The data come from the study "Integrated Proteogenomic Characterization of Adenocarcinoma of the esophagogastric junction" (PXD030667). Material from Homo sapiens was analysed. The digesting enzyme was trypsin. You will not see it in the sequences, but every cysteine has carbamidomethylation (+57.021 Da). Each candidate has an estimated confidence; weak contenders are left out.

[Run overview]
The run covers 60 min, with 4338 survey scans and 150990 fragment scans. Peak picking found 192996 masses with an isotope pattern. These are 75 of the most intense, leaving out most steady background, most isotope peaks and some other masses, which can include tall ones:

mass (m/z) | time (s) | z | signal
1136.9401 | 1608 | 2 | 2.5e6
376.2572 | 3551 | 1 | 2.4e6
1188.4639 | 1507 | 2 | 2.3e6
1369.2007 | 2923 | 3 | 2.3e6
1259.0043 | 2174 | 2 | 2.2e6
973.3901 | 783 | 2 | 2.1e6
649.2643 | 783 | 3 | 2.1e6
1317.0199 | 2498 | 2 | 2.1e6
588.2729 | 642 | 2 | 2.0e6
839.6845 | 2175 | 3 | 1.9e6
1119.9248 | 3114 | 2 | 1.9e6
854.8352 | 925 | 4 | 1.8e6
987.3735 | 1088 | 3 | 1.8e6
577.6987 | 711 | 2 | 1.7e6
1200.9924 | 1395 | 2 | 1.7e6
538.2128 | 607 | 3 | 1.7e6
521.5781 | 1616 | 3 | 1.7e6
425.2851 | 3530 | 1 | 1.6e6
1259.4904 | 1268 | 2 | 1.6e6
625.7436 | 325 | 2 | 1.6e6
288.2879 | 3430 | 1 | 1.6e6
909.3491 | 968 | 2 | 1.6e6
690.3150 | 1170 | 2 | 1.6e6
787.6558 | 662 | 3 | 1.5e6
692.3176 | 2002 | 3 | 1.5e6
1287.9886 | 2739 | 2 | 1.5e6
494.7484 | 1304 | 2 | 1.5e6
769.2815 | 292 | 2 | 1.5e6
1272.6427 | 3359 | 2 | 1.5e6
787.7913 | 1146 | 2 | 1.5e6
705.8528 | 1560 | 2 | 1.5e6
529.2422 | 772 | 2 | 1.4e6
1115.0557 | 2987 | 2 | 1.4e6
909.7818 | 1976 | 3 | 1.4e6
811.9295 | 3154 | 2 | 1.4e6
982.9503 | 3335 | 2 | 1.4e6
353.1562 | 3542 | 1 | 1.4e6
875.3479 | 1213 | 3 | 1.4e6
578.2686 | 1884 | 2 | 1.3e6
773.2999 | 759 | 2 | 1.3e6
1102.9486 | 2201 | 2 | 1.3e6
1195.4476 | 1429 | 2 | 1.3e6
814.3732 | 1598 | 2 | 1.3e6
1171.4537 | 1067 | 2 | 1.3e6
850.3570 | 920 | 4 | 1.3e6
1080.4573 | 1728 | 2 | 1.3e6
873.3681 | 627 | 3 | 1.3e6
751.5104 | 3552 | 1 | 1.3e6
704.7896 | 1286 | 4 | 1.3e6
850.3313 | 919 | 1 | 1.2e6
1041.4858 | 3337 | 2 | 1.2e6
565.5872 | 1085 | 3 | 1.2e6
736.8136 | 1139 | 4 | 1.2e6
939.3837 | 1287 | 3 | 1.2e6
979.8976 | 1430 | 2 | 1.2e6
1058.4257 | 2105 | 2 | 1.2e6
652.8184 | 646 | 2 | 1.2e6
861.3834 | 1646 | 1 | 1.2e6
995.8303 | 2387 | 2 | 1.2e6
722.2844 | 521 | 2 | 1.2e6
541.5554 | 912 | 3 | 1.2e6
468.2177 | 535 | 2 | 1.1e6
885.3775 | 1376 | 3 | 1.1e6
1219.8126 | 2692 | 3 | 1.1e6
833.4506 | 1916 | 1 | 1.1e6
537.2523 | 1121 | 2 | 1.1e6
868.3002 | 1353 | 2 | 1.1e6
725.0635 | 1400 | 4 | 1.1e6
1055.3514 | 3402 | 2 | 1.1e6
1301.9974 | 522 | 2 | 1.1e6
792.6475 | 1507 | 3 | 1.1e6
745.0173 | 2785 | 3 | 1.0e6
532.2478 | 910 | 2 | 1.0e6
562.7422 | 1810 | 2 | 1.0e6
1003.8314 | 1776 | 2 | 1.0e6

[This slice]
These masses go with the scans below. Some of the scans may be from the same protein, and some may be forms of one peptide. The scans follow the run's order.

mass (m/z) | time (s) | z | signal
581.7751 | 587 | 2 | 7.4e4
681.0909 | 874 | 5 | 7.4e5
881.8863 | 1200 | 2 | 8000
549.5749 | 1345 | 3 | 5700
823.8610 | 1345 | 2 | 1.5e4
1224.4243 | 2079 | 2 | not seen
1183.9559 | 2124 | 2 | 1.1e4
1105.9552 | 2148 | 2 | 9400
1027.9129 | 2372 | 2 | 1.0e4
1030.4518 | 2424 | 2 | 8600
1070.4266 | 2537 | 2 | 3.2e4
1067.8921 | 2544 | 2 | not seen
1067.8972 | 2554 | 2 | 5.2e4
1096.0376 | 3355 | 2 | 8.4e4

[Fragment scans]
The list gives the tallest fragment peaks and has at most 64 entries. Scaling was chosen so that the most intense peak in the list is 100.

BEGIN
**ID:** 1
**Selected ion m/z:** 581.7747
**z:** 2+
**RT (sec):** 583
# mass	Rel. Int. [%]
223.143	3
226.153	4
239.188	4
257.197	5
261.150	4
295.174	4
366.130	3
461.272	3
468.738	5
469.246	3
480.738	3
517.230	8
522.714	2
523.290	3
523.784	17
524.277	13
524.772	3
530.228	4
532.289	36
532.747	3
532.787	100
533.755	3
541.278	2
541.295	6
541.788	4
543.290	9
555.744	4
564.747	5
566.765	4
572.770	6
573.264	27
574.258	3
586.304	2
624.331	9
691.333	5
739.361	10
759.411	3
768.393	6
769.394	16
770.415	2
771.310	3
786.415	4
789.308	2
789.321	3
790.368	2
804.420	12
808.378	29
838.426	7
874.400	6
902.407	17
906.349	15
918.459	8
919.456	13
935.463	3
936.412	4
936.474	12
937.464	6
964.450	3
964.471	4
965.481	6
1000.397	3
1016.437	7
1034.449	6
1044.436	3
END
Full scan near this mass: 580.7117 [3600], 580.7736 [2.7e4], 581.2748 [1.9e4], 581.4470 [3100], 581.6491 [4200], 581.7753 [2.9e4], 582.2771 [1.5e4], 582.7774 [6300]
Proposed sequence: KKS[Phospho]DYSLNK
Confidence in the match: 99%
Could also be: none
Peak annotations:
239.188	b2-H2O
257.197	b2
366.130	int. DYS
461.272	y4
468.738	y8-H3PO4++
532.787	precursor-H3PO4++
572.770	precursor-H2O++
573.264	precursor-NH3++
624.331	y5
691.333	b6-H3PO4
739.361	y6
771.310	b6-H2O
789.321	b6
804.420	b7-H3PO4
808.378	y7-H3PO4
874.400	a7
902.407	b7
906.349	y7
918.459	b8-H3PO4
936.474	y8-H3PO4
1016.437	b8
1034.449	y8

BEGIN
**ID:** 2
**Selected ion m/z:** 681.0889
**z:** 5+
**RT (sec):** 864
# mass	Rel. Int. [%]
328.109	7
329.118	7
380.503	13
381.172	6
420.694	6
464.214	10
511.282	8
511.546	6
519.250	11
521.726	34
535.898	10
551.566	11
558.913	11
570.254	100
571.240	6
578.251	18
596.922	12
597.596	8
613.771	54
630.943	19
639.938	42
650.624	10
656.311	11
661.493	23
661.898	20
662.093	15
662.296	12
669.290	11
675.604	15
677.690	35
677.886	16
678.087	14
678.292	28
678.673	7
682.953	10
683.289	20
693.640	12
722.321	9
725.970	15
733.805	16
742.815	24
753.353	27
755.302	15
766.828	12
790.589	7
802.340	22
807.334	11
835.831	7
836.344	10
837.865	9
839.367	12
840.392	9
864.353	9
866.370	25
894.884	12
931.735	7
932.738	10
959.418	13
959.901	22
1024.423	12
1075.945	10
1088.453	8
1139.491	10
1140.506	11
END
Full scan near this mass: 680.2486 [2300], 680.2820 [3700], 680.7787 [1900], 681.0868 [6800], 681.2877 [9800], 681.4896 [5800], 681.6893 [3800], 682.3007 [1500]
Proposed sequence: SDINDTGFFMNLEEDMTSDVS[Phospho]KINEGIGDK
Confidence in the match: 30%
Could also be: SDINDTGFFMNLEEDMTS[Phospho]DVSKINEGIGDK [10%]; SDINDTGFFMNLEEDMT[Phospho]SDVSKINEGIGDK [5%]
Peak annotations (top candidate):
596.922	y16+++
639.938	y17+++
661.493	precursor-H3PO4^5
677.690	precursor-NH3^5
677.886	precursor-NH3^5 13C
678.087	precursor-NH3^5 13C2
678.292	precursor-NH3^5 13C3
682.953	y18+++
683.289	y18+++ 13C
802.340	y21+++
894.884	y16++

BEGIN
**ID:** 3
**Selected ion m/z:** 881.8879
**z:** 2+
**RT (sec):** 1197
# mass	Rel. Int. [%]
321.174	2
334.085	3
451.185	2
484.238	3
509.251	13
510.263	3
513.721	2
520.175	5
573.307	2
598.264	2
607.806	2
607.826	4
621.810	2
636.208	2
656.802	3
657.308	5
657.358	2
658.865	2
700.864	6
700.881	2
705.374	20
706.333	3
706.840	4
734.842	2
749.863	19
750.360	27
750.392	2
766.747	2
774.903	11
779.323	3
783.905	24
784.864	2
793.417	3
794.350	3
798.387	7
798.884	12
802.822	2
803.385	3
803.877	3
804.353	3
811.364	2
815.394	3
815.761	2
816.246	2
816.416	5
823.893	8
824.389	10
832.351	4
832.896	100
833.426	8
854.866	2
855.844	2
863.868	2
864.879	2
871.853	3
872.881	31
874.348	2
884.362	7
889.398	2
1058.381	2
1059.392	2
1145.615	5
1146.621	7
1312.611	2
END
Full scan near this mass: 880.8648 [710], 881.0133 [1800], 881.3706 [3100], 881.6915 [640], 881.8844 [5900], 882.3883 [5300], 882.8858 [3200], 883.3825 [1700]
Proposed sequence: S[Phospho]PSVS[Phospho]PSKQPVSTSSK
Confidence in the match: 99%
Could also be: none
Peak annotations:
321.174	y3
334.085	b3-H2O
509.251	y5
520.175	b5-H3PO4
573.307	y11++
607.826	y12-H3PO4++
656.802	y12++
657.358	y13-H3PO4++
700.881	y14-H3PO4++
705.374	y7
706.333	y13++
706.840	y13++ 13C
749.863	y14++
750.360	y14++ 13C
798.387	y15++
798.884	y15++ 13C
816.416	y8-NH3
832.351	b8-H3PO4
832.896	precursor-H3PO4++
833.426	y8
872.881	precursor-H2O++
1058.381	b9
1059.392	b9 13C
1145.615	y11
1146.621	y11 13C
1312.611	y12

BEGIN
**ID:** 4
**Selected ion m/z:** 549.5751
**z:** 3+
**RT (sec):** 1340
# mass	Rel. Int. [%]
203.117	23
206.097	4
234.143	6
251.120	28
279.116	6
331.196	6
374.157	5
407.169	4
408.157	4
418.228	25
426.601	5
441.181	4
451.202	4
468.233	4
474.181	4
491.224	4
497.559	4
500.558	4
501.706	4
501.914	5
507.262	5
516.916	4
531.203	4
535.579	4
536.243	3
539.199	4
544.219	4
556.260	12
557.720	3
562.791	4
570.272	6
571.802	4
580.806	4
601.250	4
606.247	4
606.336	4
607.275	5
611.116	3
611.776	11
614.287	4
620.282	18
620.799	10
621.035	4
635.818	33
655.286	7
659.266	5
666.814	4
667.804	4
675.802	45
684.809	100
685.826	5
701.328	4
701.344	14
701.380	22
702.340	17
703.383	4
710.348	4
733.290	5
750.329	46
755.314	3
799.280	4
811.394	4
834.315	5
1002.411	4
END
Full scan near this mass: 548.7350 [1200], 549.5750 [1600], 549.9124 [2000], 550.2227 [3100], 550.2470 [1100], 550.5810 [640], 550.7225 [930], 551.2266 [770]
Proposed sequence: FMEQSRS[Phospho]PSVSPSK
Confidence in the match: 80%
Could also be: FMEQS[Phospho]RSPSVSPSK [15%]
Peak annotations (top candidate):
234.143	y2
251.120	a2
279.116	b2
331.196	y3
408.157	b3
418.228	y4
500.558	y13+++
516.916	precursor-H3PO4+++
539.199	int. QSRS[Phospho]
556.260	y10++
606.247	b10-H2O++
611.776	y11-NH3++
620.282	y11++
635.818	y12-H3PO4++
675.802	y12-H2O++
684.809	y12++
701.344	y13-H3PO4++
701.380	y7
750.329	y13++

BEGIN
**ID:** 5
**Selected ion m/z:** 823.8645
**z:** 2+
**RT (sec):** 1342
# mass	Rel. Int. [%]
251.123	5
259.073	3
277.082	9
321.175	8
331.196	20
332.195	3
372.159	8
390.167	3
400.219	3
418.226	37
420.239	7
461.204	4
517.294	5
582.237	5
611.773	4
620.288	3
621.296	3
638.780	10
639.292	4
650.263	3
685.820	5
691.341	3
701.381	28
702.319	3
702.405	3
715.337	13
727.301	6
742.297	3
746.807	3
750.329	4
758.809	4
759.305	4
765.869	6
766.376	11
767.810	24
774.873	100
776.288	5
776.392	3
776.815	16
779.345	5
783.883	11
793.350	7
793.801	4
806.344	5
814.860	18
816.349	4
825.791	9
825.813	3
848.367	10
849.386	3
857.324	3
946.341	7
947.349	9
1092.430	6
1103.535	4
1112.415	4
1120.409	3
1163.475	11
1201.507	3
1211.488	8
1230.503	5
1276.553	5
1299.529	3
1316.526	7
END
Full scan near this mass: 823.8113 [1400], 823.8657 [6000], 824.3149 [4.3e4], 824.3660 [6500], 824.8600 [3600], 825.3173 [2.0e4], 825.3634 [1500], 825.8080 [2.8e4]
Proposed sequence: FMEQSRS[Phospho]PSVSPSK
Confidence in the match: 98%
Could also be: none
Peak annotations:
251.123	a2
331.196	y3
400.219	y4-H2O
418.226	y4
517.294	y5
611.773	y11-NH3++
620.288	y11++
650.263	b11-NH3++
701.381	y7
742.297	b13-NH3++
750.329	y13++
774.873	precursor-H3PO4++
779.345	b6
814.860	precursor-H2O++
848.367	b7-H3PO4
946.341	b7
1112.415	b9-H2O
1211.488	b10-H2O
1316.526	b11

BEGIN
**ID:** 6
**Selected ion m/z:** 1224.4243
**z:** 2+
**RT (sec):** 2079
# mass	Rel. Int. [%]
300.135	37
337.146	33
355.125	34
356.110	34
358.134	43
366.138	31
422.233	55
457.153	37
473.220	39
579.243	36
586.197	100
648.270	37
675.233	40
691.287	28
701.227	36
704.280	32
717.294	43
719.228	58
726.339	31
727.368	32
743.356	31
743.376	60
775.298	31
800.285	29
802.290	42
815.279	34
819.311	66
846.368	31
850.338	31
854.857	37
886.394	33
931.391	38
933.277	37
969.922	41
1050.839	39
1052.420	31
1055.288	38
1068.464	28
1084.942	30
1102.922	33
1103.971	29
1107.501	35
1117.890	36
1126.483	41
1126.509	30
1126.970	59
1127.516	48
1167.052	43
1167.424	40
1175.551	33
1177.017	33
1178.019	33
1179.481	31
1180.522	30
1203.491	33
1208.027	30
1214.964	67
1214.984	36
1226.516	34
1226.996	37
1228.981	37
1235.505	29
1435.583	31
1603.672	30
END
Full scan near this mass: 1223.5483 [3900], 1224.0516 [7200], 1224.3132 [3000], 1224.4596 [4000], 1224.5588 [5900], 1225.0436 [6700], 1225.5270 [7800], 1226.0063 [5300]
Proposed sequence: DEETEDVLAS[Phospho]NGYES[Phospho]DEQEK with an M+1 precursor
Confidence in the match: 50%
Could also be: DEETEDVLASN[Deamidated]GY[Phospho]ES[Phospho]DEQEK [5%]
Peak annotations (top candidate):
356.110	b3-H2O
457.153	b4-H2O
586.197	b5-H2O
701.227	b6-H2O
717.294	y6-H3PO4
719.228	b6
800.285	b7-H2O
815.279	y6
931.391	b8

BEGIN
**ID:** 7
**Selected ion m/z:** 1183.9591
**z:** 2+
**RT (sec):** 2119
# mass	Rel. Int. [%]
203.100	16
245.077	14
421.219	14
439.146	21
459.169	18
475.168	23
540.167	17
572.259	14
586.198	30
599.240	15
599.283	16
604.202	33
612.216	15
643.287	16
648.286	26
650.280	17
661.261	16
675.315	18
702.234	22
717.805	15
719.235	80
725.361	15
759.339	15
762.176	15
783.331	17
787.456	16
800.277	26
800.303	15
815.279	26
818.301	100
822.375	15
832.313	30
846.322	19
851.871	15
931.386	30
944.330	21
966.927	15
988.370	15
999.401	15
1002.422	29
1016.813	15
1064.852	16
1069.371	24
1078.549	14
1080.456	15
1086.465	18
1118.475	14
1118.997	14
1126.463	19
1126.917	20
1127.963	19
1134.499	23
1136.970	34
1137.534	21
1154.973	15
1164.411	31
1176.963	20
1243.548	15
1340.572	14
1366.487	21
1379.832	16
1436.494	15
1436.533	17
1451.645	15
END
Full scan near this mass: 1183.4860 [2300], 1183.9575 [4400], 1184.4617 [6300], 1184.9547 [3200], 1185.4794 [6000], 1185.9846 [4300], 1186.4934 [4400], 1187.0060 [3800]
Proposed sequence: DEETEDVLASNGYES[Phospho]DEQEK
Confidence in the match: 95%
Could also be: none
Peak annotations:
245.077	b2
475.168	b4
586.198	b5-H2O
604.202	b5
648.286	y5
719.235	b6
800.303	b7-H2O
815.279	y6
818.301	b7
931.386	b8
944.330	y7
1002.422	b9
1126.463	y19++
1164.411	y9
1436.533	y12
1451.645	y13-H3PO4

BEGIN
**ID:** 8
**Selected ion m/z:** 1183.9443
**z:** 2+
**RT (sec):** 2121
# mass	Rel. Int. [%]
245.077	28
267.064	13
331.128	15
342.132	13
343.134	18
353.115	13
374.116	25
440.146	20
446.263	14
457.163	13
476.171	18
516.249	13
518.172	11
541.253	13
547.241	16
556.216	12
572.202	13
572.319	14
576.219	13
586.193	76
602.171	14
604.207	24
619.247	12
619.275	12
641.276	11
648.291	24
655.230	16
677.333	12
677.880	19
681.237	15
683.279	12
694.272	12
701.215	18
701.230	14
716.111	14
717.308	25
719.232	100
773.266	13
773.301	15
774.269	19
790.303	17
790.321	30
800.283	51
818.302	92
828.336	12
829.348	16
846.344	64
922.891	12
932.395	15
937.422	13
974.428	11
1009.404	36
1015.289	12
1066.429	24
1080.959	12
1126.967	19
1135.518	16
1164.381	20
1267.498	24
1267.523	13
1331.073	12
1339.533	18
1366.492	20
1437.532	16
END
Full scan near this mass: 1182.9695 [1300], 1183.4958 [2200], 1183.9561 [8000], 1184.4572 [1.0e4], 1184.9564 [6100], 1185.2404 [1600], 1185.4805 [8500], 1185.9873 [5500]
Same precursor as scan 7 and at about the same time. Shared peaks include that scan's b2, b5, b6, b7 and y5.
Proposed sequence: DEETEDVLASNGYES[Phospho]DEQEK
Confidence in the match: 99%
Could also be: none
Peak annotations:
245.077	b2
374.116	b3
457.163	b4-H2O
586.193	b5-H2O
604.207	b5
648.291	y5
701.230	b6-H2O
717.308	y6-H3PO4
719.232	b6
790.303	a7
800.283	b7-H2O
818.302	b7
846.344	y7-H3PO4
1009.404	y8-H3PO4
1066.429	y9-H3PO4
1267.498	y11-H3PO4

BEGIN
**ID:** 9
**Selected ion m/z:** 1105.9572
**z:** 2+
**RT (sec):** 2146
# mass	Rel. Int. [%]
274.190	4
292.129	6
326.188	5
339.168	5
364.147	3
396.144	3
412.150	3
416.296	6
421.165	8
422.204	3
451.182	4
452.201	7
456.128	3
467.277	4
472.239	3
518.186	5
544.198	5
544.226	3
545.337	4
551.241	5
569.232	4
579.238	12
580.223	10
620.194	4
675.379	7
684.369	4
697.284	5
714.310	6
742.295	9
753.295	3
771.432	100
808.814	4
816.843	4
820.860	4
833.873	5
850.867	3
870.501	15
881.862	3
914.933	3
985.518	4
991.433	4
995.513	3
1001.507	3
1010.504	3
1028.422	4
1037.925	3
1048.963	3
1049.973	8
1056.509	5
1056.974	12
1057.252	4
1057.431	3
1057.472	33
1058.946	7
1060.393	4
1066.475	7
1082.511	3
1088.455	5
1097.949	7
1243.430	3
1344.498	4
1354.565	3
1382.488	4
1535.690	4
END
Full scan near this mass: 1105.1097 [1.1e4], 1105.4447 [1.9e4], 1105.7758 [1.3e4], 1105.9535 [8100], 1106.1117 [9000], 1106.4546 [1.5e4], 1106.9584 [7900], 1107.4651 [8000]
Proposed sequence: SAYQEYDS[Phospho]DSDVPEELKR
Confidence in the match: 50%
Could also be: SAYQEYDSDS[Phospho]DVPEELKR [35%]
Peak annotations (top candidate):
416.296	y3
545.337	y4
551.241	a5
579.238	b5
714.310	a6
742.295	b6
771.432	y6
816.843	y13++
870.501	y7
985.518	y8
1056.974	precursor-H3PO4++
1243.430	b11-H3PO4

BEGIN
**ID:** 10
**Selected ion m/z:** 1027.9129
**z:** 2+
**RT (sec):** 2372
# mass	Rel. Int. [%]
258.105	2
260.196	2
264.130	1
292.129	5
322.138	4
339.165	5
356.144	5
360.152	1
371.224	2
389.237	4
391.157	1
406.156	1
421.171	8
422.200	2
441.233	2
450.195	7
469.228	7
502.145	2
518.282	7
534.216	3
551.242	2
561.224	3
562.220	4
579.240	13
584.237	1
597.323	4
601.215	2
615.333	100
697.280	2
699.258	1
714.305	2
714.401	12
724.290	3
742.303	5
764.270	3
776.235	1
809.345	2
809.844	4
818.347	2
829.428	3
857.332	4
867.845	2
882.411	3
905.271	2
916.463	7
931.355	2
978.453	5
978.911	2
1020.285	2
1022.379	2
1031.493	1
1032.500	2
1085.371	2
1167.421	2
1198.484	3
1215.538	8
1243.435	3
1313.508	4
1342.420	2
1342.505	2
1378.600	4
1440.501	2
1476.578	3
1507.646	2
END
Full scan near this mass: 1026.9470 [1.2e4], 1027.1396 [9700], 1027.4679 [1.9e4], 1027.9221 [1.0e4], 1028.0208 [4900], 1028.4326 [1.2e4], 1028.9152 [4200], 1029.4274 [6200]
Proposed sequence: SAYQEYDS[Phospho]DSDVPEELK
Confidence in the match: 99%
Could also be: none
Peak annotations:
260.196	y2
292.129	int. YQ
322.138	b3
356.144	int. PEE
371.224	y3-H2O
389.237	y3
421.171	int. YQE
422.200	a4
450.195	b4
469.228	int. PEEL
518.282	y4
551.242	a5
561.224	b5-H2O
562.220	b5-NH3
579.240	b5
584.237	int. YQEY
597.323	y5-H2O
615.333	y5
714.305	a6
714.401	y6
724.290	b6-H2O
742.303	b6
818.347	y14-H3PO4++
829.428	y7
857.332	b7
916.463	y8
978.911	precursor-H3PO4++
1031.493	y9
1198.484	y10
1215.538	y11-H3PO4
1243.435	b11-H3PO4
1313.508	y11
1342.505	b12-H3PO4
1378.600	y12-H3PO4
1440.501	b12
1476.578	y12
1507.646	y13-H3PO4

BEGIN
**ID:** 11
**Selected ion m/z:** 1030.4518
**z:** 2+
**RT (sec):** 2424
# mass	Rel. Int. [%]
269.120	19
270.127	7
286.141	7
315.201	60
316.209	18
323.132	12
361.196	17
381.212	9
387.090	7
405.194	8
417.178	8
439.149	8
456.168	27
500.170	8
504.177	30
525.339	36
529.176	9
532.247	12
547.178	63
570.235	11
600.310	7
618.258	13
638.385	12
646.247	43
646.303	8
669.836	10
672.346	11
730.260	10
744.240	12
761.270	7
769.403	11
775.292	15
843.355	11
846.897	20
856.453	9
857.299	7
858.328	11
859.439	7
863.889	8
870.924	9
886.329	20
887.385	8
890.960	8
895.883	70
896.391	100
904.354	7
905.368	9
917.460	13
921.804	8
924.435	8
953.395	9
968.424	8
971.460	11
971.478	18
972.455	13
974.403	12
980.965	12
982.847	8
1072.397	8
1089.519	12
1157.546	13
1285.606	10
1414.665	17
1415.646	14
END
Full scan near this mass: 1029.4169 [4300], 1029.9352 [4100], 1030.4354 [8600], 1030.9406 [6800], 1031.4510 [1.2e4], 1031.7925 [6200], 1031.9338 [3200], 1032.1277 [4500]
Proposed sequence: AADCEVEQWDSDEPIPAK
Confidence in the match: 99%
Could also be: none
Peak annotations:
315.201	y3
504.177	int. DCEV
525.339	y5
529.176	b5-H2O
547.178	b5
618.258	a6
646.247	b6
769.403	y7
775.292	b7
856.453	y8
886.329	b8-NH3
971.460	y9
1072.397	b9-NH3
1157.546	y10
1285.606	y11
1414.665	y12

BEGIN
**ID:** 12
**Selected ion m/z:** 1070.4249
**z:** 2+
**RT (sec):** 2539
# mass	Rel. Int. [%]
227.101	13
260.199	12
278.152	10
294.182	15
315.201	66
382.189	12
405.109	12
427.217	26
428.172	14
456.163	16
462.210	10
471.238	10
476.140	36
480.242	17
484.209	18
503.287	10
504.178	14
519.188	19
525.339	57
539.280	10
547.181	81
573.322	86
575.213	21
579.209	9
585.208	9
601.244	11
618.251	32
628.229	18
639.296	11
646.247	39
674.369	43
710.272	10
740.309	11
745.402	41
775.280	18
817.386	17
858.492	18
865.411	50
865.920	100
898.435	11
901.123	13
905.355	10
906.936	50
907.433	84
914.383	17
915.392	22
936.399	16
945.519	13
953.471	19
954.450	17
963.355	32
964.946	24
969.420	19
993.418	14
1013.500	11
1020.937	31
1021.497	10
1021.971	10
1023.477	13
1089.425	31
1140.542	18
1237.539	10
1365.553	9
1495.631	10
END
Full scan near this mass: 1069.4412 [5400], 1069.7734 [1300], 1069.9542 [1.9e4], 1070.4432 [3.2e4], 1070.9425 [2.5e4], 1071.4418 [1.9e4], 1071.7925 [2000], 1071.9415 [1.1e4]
Relative to scan 11, the neutral mass is about 79.95 Da heavier. Shared peaks include scan 11's b5, b6, b7, y3 and y5. Moved by the same mass: that scan's y8 to 936.399, y11 to 1365.553.
Proposed sequence: AADCEVEQWDS[Phospho]DEPIPAK
Confidence in the match: 90%
Could also be: none
Peak annotations:
315.201	y3
405.109	int. DCE
476.140	int. ADCE
519.188	a5
525.339	y5
547.181	b5
618.251	a6
628.229	b6-H2O
646.247	b6
775.280	b7
936.399	y8
953.471	y9-H3PO4
1089.425	b9
1365.553	y11

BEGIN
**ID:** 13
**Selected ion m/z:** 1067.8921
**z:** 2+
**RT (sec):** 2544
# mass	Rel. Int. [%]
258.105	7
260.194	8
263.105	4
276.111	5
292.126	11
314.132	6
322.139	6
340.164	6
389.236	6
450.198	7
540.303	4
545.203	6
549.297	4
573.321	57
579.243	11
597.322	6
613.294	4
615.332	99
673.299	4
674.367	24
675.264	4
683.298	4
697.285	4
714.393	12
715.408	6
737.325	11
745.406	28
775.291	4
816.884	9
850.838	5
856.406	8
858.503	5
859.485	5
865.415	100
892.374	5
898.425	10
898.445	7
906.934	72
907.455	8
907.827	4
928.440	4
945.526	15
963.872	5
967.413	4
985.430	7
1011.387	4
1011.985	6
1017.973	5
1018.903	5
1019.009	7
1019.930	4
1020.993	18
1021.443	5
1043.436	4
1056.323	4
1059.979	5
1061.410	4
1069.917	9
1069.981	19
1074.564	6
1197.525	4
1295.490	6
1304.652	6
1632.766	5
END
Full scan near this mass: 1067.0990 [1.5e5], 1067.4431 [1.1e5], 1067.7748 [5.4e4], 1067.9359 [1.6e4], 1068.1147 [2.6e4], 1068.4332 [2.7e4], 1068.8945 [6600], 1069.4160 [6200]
Compared with scan 10, this peptide measures about 79.96 Da heavier. The peaks in common include scan 10's b3, b4, b5, y2, y3, y5 and y6.
Proposed sequence: SAYQEYDS[Phospho]DS[Phospho]DVPEELK
Confidence in the match: 65%
Could also be: SAYQEY[Phospho]DSDS[Phospho]DVPEELK [25%]; SAYQEY[Phospho]DS[Phospho]DSDVPEELK [5%]
Peak annotations (top candidate):
260.194	y2
322.139	b3
389.236	y3
450.198	b4
579.243	b5
597.322	y5-H2O
615.332	y5
714.393	y6
898.445	y8-H3PO4
1018.903	precursor-H3PO4++
1295.490	y11-H3PO4

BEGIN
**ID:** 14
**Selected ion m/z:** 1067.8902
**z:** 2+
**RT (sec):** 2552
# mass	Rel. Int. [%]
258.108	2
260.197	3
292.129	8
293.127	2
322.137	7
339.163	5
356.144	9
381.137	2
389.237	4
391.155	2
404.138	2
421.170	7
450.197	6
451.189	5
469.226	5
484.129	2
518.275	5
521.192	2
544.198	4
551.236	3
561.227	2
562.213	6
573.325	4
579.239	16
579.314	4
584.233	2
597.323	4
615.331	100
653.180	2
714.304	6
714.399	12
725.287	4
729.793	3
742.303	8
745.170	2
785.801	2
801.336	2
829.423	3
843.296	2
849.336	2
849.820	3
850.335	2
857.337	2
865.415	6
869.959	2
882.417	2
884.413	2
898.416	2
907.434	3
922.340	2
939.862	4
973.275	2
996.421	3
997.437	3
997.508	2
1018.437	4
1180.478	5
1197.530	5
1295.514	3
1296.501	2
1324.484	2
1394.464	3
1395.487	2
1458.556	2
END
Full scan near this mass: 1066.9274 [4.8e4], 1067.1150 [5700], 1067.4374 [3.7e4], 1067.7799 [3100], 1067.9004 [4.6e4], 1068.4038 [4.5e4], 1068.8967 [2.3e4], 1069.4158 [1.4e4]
Relative to scan 10, the neutral mass is about 79.95 Da heavier. The peaks in common include scan 10's b6, b7, y2, y3, y4, y5, y6 and y7. Moved by the same mass: scan 10's y8 to 996.421.
Proposed sequence: SAYQEYDS[Phospho]DS[Phospho]DVPEELK
Confidence in the match: 99%
Could also be: none
Peak annotations:
258.108	int. QE
260.197	y2
292.129	int. YQ
322.137	b3
356.144	int. PEE
389.237	y3
421.170	int. YQE
450.197	b4
469.226	int. PEEL
518.275	y4
561.227	b5-H2O
562.213	b5-NH3
579.239	b5
584.233	int. YQEY
597.323	y5-H2O
615.331	y5
714.304	a6
714.399	y6
725.287	b6-NH3
729.793	y12-H3PO4++
742.303	b6
829.423	y7
843.296	y13++
857.337	b7
939.862	y15-H3PO4++
996.421	y8
1180.478	y10-H3PO4
1295.514	y11-H3PO4
1458.556	y12-H3PO4

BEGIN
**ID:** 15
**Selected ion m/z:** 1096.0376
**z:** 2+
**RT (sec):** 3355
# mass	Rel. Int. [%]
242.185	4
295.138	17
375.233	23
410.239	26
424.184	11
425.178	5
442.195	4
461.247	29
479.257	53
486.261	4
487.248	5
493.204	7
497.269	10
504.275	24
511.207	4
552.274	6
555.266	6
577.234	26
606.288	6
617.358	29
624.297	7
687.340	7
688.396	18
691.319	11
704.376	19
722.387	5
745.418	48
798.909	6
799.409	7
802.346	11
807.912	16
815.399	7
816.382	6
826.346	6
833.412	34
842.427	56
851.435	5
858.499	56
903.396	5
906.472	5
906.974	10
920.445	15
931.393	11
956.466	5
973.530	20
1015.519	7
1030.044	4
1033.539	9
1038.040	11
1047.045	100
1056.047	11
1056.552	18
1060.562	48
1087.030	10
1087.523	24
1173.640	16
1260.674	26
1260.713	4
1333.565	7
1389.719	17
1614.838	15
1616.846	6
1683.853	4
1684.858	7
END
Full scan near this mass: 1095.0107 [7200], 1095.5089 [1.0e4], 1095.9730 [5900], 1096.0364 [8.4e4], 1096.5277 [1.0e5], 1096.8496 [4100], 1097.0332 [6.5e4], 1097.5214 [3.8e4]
Proposed sequence: [Gln->pyro-Glu]-QGLKS[Phospho]PQESLSDLGAIESLR
Confidence in the match: 99%
Could also be: none
Peak annotations:
242.185	int. LK
375.233	y3
410.239	b4
479.257	b5-H3PO4
486.261	y4-H2O
487.248	y4-NH3
504.275	y4
577.234	b5
617.358	y5
688.396	y6
704.376	b7-H3PO4
745.418	y7
798.909	y15-H2O++
799.409	y15-NH3++
802.346	b7
807.912	y15++
833.412	b8-H3PO4
842.427	y16-H3PO4++
858.499	y8
903.396	a8
906.472	y17-H3PO4++
906.974	y17-H3PO4++ 13C
920.445	b9-H3PO4
931.393	b8
973.530	y9
1033.539	b10-H3PO4
1047.045	precursor-H3PO4++
1060.562	y10
1087.030	precursor-H2O++
1087.523	precursor-NH3++
1173.640	y11
1260.674	y12
1333.565	b12
1389.719	y13
1614.838	y15
1683.853	y16-H3PO4
1684.858	y16-H3PO4 13C

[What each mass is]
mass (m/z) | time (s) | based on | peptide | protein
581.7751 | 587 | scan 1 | KKS[Phospho]DYSLNK | VPS50
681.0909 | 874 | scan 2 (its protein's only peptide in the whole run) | SDINDTGFFMNLEEDMTSDVS[Phospho]KINEGIGDK (only a guess) | ABCB1, if the peptide is right (rests on one peptide)
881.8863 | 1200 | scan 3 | S[Phospho]PSVS[Phospho]PSKQPVSTSSK | VPS50
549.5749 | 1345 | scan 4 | FMEQSRS[Phospho]PSVSPSK (site uncertain) | VPS50
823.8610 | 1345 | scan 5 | FMEQSRS[Phospho]PSVSPSK | VPS50
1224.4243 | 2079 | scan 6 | DEETEDVLAS[Phospho]NGYES[Phospho]DEQEK with an M+1 precursor (uncertain) | VPS50, if the peptide is right
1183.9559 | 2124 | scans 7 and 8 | DEETEDVLASNGYES[Phospho]DEQEK | VPS50
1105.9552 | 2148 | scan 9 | SAYQEYDS[Phospho]DSDVPEELKR (site uncertain) | VPS50
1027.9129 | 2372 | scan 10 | SAYQEYDS[Phospho]DSDVPEELK | VPS50
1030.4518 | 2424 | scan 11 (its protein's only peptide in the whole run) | AADCEVEQWDSDEPIPAK | GRHPR (rests on one peptide)
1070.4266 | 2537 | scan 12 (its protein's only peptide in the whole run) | AADCEVEQWDS[Phospho]DEPIPAK | GRHPR (rests on one peptide)
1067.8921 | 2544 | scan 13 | SAYQEYDS[Phospho]DS[Phospho]DVPEELK (site uncertain) | VPS50
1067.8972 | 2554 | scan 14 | SAYQEYDS[Phospho]DS[Phospho]DVPEELK | VPS50
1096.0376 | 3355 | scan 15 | [Gln->pyro-Glu]-QGLKS[Phospho]PQESLSDLGAIESLR | VPS50

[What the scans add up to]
- Scans 1, 3, 4, 5, 7, 8, 9, 10, 13, 14 and 15: 7 peptides of Syndetin (VPS50, Q96JG6). These scans cover residues 11-30, 488-509, 532-569 and 593-601 of its 964 residues. Scan 6 may belong here too.